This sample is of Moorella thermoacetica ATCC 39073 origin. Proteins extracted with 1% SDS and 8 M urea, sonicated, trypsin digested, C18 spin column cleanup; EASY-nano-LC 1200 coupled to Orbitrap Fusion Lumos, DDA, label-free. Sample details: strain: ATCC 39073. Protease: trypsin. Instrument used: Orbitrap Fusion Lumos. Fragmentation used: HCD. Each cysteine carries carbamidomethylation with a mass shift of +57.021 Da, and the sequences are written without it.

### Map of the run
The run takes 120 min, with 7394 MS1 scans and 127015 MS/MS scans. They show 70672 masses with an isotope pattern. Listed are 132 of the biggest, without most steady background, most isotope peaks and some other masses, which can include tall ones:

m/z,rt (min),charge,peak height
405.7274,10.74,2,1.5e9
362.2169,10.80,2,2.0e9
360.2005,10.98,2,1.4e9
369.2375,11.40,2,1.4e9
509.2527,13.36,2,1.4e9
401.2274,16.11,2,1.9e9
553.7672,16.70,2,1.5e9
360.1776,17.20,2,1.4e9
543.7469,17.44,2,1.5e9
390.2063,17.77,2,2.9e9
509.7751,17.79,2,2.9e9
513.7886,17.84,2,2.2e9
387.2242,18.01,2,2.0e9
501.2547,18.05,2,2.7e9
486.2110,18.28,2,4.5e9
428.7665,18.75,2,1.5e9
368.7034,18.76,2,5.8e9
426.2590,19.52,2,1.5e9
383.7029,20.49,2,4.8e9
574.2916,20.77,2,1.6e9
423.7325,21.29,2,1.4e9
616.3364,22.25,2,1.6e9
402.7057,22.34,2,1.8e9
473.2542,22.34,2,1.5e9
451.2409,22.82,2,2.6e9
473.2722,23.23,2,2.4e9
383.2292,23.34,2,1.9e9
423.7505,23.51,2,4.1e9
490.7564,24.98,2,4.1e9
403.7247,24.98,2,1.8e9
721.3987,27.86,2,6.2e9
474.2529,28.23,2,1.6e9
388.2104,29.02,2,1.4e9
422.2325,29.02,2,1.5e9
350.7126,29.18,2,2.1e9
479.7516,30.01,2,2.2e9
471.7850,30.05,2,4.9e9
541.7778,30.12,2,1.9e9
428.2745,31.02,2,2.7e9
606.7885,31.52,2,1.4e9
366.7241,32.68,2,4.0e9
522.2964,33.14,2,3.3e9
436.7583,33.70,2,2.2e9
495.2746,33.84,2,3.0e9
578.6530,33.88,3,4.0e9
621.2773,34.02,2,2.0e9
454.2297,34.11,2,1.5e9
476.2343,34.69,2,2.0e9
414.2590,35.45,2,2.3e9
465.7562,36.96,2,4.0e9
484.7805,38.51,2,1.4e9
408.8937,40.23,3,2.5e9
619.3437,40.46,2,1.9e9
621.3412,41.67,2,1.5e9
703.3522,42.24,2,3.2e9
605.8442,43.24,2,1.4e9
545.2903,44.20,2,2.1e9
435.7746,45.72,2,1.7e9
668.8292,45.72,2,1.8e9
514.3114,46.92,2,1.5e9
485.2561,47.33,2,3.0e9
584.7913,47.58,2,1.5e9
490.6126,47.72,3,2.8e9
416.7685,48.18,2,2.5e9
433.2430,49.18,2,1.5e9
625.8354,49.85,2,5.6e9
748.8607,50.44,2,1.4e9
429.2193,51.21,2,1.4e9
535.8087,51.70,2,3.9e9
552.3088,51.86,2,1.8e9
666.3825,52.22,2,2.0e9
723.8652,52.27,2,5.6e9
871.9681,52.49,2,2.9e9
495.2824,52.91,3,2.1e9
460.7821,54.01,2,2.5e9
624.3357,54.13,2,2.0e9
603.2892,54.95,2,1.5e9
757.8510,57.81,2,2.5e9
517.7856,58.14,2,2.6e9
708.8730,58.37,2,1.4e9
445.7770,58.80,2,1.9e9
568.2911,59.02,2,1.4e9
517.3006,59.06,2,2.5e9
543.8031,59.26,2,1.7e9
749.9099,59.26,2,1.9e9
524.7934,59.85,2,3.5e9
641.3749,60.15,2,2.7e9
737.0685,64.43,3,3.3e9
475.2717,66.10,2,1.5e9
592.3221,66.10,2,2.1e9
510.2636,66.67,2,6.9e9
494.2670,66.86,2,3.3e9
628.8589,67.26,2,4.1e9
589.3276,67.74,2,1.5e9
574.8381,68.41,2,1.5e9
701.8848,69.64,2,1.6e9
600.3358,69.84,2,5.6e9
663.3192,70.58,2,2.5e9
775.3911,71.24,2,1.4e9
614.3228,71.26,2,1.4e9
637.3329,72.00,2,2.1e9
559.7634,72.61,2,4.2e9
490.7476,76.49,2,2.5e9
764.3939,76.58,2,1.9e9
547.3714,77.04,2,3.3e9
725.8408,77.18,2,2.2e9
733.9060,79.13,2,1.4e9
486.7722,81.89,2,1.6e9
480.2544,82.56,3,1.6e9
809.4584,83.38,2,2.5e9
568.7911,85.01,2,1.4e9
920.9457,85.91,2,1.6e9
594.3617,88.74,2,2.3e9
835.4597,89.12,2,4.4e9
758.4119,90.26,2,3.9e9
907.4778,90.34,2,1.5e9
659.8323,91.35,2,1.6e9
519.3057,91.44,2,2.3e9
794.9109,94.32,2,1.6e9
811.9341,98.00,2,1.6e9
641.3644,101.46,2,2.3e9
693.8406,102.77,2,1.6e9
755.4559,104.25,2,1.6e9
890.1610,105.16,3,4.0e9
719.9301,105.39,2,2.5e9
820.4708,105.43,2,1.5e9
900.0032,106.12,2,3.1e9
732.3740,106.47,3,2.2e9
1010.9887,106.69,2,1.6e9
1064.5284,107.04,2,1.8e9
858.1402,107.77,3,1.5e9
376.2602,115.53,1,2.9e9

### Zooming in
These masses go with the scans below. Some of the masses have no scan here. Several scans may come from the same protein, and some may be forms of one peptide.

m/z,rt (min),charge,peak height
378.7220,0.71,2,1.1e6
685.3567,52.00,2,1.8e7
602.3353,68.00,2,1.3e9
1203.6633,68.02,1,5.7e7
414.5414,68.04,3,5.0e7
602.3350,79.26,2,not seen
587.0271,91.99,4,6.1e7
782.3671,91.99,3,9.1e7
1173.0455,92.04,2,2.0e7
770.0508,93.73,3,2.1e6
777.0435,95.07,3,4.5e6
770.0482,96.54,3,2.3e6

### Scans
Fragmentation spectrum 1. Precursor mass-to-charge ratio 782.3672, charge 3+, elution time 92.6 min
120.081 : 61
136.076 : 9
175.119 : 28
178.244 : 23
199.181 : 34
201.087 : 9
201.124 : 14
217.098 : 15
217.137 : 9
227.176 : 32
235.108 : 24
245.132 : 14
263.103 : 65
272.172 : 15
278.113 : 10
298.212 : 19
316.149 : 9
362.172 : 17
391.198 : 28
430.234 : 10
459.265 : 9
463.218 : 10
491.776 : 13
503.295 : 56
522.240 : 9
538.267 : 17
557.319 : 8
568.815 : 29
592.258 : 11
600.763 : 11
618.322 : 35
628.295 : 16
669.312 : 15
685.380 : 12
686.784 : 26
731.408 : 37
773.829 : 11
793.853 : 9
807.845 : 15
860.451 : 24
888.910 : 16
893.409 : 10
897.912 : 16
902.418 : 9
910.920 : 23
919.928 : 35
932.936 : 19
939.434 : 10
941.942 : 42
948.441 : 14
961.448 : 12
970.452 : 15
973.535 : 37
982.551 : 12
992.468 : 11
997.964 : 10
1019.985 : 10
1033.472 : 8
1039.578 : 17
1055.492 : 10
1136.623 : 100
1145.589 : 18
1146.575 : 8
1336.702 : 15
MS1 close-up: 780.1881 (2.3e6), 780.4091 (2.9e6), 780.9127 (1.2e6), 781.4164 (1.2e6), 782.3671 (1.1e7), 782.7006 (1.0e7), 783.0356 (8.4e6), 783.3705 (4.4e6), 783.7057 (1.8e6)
Call: FDVTPTVTVSDGDLEIDTVQR and a calcium ion in place of two protons (+37.947 Da), position not fixed by the fragments
Certainty: 90%
Protein: Copper amine oxidase-like protein (Moth_2343, Q2RG10)
Annotated peaks: 120.081 imm F, 175.119 y1, 235.108 a2, 263.103 b2, 316.149 internal DVT, 362.172 b3, 463.218 b4, 503.295 y4, 618.322 y5, 731.408 y6, 860.451 y7, 893.409 y16(2+), 932.936 y17-H2O(2+), 941.942 y17(2+), 973.535 y8, 992.468 y18(2+)

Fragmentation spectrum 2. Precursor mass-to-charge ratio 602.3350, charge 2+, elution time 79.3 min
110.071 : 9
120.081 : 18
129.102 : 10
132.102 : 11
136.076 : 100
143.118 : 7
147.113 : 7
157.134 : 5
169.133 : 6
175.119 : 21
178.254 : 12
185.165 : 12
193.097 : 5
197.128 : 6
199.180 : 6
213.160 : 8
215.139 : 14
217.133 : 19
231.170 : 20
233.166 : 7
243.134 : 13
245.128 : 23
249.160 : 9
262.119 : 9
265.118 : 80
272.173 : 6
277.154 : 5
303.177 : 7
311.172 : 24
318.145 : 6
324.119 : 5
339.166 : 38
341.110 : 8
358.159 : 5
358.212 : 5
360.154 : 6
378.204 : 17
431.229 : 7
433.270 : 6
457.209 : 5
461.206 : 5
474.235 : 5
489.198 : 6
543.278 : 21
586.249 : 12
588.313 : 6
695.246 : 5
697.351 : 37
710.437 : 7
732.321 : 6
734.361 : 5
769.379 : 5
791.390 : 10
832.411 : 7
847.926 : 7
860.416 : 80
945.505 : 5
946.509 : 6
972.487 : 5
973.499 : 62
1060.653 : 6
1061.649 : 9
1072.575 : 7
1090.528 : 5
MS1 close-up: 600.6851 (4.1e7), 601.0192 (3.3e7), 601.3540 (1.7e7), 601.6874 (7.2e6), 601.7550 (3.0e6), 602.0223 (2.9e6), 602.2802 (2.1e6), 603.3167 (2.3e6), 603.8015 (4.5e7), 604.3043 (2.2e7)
Call: KLDADPGYLVI
Certainty: 99%
Protein: Copper amine oxidase-like protein (Moth_2343, Q2RG10)
Annotated peaks: 132.102 y1, 136.076 imm Y, 213.160 y2-H2O, 231.170 y2, 318.145 internal PGY, 431.229 internal PGYL, 543.278 b5, 697.351 b7, 860.416 b8, 945.505 a9, 946.509 a9+i, 973.499 b9, 1072.575 b10

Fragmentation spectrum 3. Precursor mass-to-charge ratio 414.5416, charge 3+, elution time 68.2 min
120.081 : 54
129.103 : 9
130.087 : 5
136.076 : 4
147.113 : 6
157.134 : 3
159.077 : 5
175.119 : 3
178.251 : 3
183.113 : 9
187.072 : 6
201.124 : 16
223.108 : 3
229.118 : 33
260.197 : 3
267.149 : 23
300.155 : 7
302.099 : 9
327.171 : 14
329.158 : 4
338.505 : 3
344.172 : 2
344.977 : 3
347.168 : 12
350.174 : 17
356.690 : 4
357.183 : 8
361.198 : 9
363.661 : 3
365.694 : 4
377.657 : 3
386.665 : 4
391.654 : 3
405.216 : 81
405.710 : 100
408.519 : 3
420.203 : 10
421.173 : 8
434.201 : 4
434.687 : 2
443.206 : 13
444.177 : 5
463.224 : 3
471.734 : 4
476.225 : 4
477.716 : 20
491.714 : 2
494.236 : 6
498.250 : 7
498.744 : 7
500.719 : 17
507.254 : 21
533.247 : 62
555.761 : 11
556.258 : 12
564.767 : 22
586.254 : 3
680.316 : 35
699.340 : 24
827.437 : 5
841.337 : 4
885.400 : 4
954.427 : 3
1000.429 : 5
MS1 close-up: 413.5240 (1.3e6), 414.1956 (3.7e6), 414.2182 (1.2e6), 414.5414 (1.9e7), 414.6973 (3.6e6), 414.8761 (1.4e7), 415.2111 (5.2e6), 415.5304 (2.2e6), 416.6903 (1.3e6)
Call: no confident match

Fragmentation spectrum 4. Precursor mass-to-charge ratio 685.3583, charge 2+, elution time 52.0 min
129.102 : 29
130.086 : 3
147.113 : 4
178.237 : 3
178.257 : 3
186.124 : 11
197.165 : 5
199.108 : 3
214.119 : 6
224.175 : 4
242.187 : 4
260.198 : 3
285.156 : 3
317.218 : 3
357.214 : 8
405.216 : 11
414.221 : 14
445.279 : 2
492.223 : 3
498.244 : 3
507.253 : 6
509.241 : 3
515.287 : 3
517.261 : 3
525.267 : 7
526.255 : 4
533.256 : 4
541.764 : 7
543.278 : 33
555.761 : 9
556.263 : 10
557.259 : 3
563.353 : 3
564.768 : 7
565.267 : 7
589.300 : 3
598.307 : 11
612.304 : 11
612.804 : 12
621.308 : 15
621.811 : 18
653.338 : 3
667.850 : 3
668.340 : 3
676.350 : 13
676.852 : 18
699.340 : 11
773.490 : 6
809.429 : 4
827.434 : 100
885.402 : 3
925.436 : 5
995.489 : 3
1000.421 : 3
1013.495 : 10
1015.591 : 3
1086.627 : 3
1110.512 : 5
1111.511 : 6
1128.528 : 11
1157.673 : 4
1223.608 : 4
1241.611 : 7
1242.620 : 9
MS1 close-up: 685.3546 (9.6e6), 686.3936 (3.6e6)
Call: no peptide assigned

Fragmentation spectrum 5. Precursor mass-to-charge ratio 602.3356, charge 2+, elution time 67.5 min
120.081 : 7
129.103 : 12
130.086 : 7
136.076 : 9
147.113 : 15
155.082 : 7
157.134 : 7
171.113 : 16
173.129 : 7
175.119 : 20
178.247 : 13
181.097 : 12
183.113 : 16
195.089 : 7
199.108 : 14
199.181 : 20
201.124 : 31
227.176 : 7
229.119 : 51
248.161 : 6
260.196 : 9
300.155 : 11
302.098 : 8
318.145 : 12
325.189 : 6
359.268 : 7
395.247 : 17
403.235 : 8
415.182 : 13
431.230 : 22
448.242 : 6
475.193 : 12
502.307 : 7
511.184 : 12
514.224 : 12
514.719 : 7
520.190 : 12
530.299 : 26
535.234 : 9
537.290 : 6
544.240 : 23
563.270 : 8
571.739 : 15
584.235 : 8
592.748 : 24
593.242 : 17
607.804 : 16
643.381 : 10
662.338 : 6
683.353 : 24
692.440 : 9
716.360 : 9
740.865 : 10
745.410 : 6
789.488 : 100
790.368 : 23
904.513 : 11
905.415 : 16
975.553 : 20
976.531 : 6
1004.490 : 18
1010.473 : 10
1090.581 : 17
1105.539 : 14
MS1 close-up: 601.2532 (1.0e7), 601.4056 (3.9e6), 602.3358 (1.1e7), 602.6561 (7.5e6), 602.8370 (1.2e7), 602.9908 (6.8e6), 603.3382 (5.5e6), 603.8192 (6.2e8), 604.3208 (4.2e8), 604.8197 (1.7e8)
Call: LDADPGYLVIK
Certainty: 99%
Protein: Copper amine oxidase-like protein (Moth_2343, Q2RG10)
Annotated peaks: 129.103 y1-H2O, 130.086 y1-NH3, 136.076 imm Y, 147.113 y1, 201.124 a2, 229.119 b2, 260.196 y2, 300.155 b3, 302.098 internal DAD, 318.145 internal PGY, 359.268 y3, 395.247 y7(2+), 415.182 b4, 431.230 internal PGYL, 530.299 internal PGYLV, 643.381 internal PGYLVI, 692.440 y6, 789.488 y7, 904.513 y8, 975.553 y9, 1090.581 y10

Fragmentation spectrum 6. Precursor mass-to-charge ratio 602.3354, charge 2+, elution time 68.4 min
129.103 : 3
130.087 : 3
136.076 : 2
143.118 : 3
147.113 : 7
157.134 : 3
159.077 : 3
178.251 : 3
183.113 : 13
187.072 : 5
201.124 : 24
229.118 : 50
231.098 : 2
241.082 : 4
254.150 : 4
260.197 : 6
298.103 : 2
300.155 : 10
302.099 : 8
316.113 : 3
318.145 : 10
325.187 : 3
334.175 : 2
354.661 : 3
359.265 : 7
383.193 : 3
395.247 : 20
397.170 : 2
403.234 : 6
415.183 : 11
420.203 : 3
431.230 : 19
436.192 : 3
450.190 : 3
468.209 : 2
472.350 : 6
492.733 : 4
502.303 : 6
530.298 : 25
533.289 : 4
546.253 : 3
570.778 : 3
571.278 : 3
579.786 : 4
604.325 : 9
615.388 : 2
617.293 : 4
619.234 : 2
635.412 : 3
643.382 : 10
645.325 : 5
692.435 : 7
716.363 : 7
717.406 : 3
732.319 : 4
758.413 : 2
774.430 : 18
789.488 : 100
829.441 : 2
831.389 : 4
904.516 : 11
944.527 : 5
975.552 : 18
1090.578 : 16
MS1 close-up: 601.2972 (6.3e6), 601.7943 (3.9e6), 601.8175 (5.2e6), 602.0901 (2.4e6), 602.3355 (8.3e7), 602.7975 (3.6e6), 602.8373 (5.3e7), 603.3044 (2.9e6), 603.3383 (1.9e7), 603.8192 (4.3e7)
The same precursor as scan 5. The peaks in common include that scan's y2, y3, y6, y7, y7(2+), y8, y9 and y10.
Call: LDADPGYLVIK
Certainty: 99%
Protein: Copper amine oxidase-like protein (Moth_2343, Q2RG10)
Annotated peaks: 129.103 y1-H2O, 130.087 y1-NH3, 136.076 imm Y, 147.113 y1, 159.077 internal DA-CO, 187.072 internal DA, 201.124 a2, 229.118 b2, 260.197 y2, 300.155 b3, 302.099 internal DAD, 318.145 internal PGY, 334.175 internal GYL, 359.265 y3, 395.247 y7(2+), 397.170 b4-H2O, 415.183 b4, 431.230 internal PGYL, 472.350 y4, 530.298 internal PGYLV, 635.412 y5, 643.382 internal PGYLVI, 692.435 y6, 732.319 b7, 789.488 y7, 904.516 y8, 975.552 y9, 1090.578 y10
Further peaks fit a co-eluting peptide: EEGIGLAIMNR [z=2] - 316.113 b3, 420.203 y3, 533.289 y4, 604.325 y5, 717.406 y6, 774.430 y7

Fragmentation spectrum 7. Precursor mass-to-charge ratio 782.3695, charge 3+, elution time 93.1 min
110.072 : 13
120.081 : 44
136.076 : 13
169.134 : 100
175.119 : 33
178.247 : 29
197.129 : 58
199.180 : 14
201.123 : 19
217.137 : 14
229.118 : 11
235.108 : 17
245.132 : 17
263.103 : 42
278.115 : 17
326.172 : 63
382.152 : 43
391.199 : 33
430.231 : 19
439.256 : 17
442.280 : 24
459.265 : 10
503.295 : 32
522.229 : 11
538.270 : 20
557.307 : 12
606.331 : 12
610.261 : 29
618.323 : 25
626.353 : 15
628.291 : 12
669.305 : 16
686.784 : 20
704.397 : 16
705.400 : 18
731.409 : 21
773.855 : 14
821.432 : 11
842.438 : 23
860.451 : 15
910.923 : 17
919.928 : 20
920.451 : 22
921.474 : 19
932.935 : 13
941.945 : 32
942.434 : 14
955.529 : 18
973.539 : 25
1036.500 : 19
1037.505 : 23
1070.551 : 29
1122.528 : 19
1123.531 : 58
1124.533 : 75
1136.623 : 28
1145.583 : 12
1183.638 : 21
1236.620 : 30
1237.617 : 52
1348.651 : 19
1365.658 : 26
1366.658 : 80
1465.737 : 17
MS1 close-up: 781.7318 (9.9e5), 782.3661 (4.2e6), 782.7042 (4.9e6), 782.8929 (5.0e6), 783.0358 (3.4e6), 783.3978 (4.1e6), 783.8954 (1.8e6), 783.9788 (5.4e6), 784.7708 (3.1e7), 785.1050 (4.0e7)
Call: FDVTPTVTVSDGDLEIDTVQR, carrying a potassium ion in place of a proton (+37.956 Da) at an undetermined site
Certainty: 40%
Protein: Copper amine oxidase-like protein (Moth_2343, Q2RG10), if the peptide is right
Annotated peaks: 120.081 imm F, 175.119 y1, 235.108 a2, 263.103 b2, 503.295 y4, 618.323 y5, 731.409 y6, 842.438 y7-H2O, 860.451 y7, 932.935 y17-H2O(2+), 941.945 y17(2+), 955.529 y8-H2O, 973.539 y8, 1070.551 y9-H2O, 1145.583 y10

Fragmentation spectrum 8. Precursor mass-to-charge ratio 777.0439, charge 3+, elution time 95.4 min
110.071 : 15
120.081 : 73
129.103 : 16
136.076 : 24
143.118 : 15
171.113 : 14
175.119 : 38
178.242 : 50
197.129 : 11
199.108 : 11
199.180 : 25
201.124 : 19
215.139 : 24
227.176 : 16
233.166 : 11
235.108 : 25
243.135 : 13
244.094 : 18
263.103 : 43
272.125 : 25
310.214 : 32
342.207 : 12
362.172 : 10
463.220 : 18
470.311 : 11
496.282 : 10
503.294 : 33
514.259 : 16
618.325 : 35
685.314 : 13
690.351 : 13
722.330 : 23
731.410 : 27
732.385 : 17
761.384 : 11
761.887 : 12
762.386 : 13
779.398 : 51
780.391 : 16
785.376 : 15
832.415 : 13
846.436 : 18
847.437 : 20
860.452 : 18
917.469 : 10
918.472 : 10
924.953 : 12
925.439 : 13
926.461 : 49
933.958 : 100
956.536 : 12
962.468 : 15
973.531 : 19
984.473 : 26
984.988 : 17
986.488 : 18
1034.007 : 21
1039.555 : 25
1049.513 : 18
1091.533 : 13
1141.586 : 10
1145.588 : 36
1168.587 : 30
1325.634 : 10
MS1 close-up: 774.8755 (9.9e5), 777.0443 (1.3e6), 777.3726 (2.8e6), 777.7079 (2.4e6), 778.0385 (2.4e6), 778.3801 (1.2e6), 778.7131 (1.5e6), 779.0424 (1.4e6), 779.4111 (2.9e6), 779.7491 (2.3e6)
Compared with scan 1, the neutral mass is about 15.97 Da lighter. Shared peaks include that scan's b3, b4, y1, y4, y5, y6, y7 and y8. Moved by the same mass, divided by the ion's charge: that scan's y17(2+) to 933.958, y18(2+) to 984.473.
Call: FDVTPTVTVSDGDLEIDTVQR with a sodium ion in place of a proton (+21.982 Da) (unlocalised)
Certainty: 90%
Protein: Copper amine oxidase-like protein (Moth_2343, Q2RG10)
Annotated peaks: 120.081 imm F, 171.113 internal TP-CO, 175.119 y1, 199.108 internal TP, 201.124 internal VT, 215.139 internal LE-CO, 235.108 a2, 243.135 internal LE, 263.103 b2, 362.172 b3, 463.220 b4, 503.294 y4, 618.325 y5, 685.314 y12(2+), 731.410 y6, 785.376 y14(2+), 860.452 y7, 924.953 y17-H2O(2+), 925.439 y17-NH3(2+), 933.958 y17(2+), 973.531 y8, 984.473 y18(2+), 1034.007 y19(2+), 1091.533 y20(2+), 1145.588 y10

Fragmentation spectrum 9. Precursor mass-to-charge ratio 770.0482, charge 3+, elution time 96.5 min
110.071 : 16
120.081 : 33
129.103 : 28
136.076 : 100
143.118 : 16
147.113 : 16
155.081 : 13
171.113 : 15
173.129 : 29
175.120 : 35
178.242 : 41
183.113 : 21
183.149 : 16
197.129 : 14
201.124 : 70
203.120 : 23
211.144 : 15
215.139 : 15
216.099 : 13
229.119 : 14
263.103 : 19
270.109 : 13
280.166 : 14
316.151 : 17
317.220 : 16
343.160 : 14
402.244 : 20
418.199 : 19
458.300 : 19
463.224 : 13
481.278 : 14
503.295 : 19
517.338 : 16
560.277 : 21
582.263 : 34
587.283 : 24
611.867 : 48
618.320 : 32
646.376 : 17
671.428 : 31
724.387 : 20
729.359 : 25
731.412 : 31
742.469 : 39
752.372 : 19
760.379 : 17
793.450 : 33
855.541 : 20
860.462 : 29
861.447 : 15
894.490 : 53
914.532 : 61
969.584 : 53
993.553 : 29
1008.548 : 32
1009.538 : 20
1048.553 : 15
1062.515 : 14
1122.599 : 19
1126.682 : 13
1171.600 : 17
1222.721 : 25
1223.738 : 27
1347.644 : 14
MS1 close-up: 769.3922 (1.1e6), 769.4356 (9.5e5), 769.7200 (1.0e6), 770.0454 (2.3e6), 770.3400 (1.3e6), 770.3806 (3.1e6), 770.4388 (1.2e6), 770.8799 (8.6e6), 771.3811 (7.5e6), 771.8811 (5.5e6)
Call: FDVTPTVTVSDGDLEIDTVQR picked at isotope +1
Certainty: 99%
Protein: Copper amine oxidase-like protein (Moth_2343, Q2RG10)
Annotated peaks: 120.081 imm F, 175.120 y1, 263.103 b2, 402.244 y3, 463.224 b4, 503.295 y4, 560.277 b5, 618.320 y5, 731.412 y6, 760.379 b7, 860.462 y7, 861.447 b8, 1347.644 y12

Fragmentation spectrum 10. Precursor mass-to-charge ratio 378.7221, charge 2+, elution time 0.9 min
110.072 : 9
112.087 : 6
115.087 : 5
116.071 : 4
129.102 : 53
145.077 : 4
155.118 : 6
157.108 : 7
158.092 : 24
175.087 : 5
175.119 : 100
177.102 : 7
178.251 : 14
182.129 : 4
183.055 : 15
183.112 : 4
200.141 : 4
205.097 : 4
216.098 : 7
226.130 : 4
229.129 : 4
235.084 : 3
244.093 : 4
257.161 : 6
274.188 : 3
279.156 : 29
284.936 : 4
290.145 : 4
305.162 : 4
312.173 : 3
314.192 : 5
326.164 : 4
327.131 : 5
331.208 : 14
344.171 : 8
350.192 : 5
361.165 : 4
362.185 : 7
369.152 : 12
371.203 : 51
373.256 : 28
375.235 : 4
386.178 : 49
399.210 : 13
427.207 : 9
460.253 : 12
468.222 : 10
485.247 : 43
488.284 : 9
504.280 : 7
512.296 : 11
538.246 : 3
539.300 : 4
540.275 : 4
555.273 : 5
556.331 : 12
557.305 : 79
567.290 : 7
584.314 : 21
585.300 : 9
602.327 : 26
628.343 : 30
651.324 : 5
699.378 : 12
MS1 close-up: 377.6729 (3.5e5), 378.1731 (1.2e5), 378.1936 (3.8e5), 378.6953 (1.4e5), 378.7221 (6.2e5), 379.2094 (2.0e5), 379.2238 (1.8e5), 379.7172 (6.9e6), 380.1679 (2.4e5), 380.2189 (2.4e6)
Call: KAPEGVR
Certainty: 99%
Protein: Copper amine oxidase-like protein (Moth_2343, Q2RG10)
Annotated peaks: 112.087 imm R-NH3, 157.108 y1-H2O, 158.092 y1-NH3, 175.119 y1, 182.129 b2-H2O, 183.112 b2-NH3, 200.141 b2, 257.161 y2-NH3, 274.188 y2, 279.156 y5(2+), 331.208 y3, 460.253 y4, 539.300 y5-H2O, 540.275 y5-NH3, 557.305 y5, 628.343 y6

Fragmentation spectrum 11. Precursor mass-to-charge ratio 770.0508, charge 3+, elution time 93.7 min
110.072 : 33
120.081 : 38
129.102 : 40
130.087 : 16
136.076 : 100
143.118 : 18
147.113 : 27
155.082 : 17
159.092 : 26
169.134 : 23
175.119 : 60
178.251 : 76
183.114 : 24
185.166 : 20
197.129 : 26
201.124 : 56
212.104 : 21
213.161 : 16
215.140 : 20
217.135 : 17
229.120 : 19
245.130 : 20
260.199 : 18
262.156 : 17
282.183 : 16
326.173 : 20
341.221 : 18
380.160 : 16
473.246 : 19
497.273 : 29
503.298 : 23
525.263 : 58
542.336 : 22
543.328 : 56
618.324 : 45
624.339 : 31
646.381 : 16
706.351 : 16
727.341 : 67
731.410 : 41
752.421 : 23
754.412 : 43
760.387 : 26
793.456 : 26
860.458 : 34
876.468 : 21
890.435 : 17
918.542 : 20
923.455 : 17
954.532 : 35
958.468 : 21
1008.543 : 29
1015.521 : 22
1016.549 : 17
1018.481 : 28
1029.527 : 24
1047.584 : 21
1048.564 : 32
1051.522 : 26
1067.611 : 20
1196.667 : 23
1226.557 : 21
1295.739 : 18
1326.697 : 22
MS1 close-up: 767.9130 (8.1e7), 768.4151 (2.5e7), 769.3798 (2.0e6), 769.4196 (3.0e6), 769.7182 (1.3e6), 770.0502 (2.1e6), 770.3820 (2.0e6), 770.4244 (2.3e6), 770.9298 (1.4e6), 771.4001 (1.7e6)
Call: FDVTPTVTVSDGDLEIDTVQR picked at isotope +1
Certainty: 90%
Protein: Copper amine oxidase-like protein (Moth_2343, Q2RG10)
Annotated peaks: 120.081 imm F, 175.119 y1, 503.298 y4, 618.324 y5, 731.410 y6, 760.387 b7, 860.458 y7, 1029.527 b10-H2O

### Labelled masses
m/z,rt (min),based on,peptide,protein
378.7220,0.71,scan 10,KAPEGVR,Copper amine oxidase-like protein (Q2RG10)
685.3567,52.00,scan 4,unknown,-
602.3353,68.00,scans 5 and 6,LDADPGYLVIK,Copper amine oxidase-like protein (Q2RG10)
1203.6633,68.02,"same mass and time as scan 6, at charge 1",LDADPGYLVIK,Copper amine oxidase-like protein (Q2RG10)
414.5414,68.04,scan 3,unknown,-
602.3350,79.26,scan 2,KLDADPGYLVI,Copper amine oxidase-like protein (Q2RG10)
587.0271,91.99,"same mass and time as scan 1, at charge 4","FDVTPTVTVSDGDLEIDTVQR, carrying a calcium ion in place of two protons (+37.947 Da) at an undetermined site",Copper amine oxidase-like protein (Q2RG10)
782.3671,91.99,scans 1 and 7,"FDVTPTVTVSDGDLEIDTVQR and a calcium ion in place of two protons (+37.947 Da), position not fixed by the fragments",Copper amine oxidase-like protein (Q2RG10)
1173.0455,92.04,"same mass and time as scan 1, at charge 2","FDVTPTVTVSDGDLEIDTVQR, carrying a calcium ion in place of two protons (+37.947 Da) at an undetermined site",Copper amine oxidase-like protein (Q2RG10)
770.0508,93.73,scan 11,FDVTPTVTVSDGDLEIDTVQR picked at isotope +1,Copper amine oxidase-like protein (Q2RG10)
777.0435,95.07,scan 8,"FDVTPTVTVSDGDLEIDTVQR plus a sodium ion in place of a proton (+21.982 Da), site not determined",Copper amine oxidase-like protein (Q2RG10)
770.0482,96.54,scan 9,FDVTPTVTVSDGDLEIDTVQR picked at isotope +1,Copper amine oxidase-like protein (Q2RG10)

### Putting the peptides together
- Scans 1, 2, 5, 6, 8, 9, 10 and 11: 4 peptides of Copper amine oxidase-like protein (Moth_2343, Q2RG10). These scans cover residues 507-545 of its 751 residues. Scan 7 may belong here too.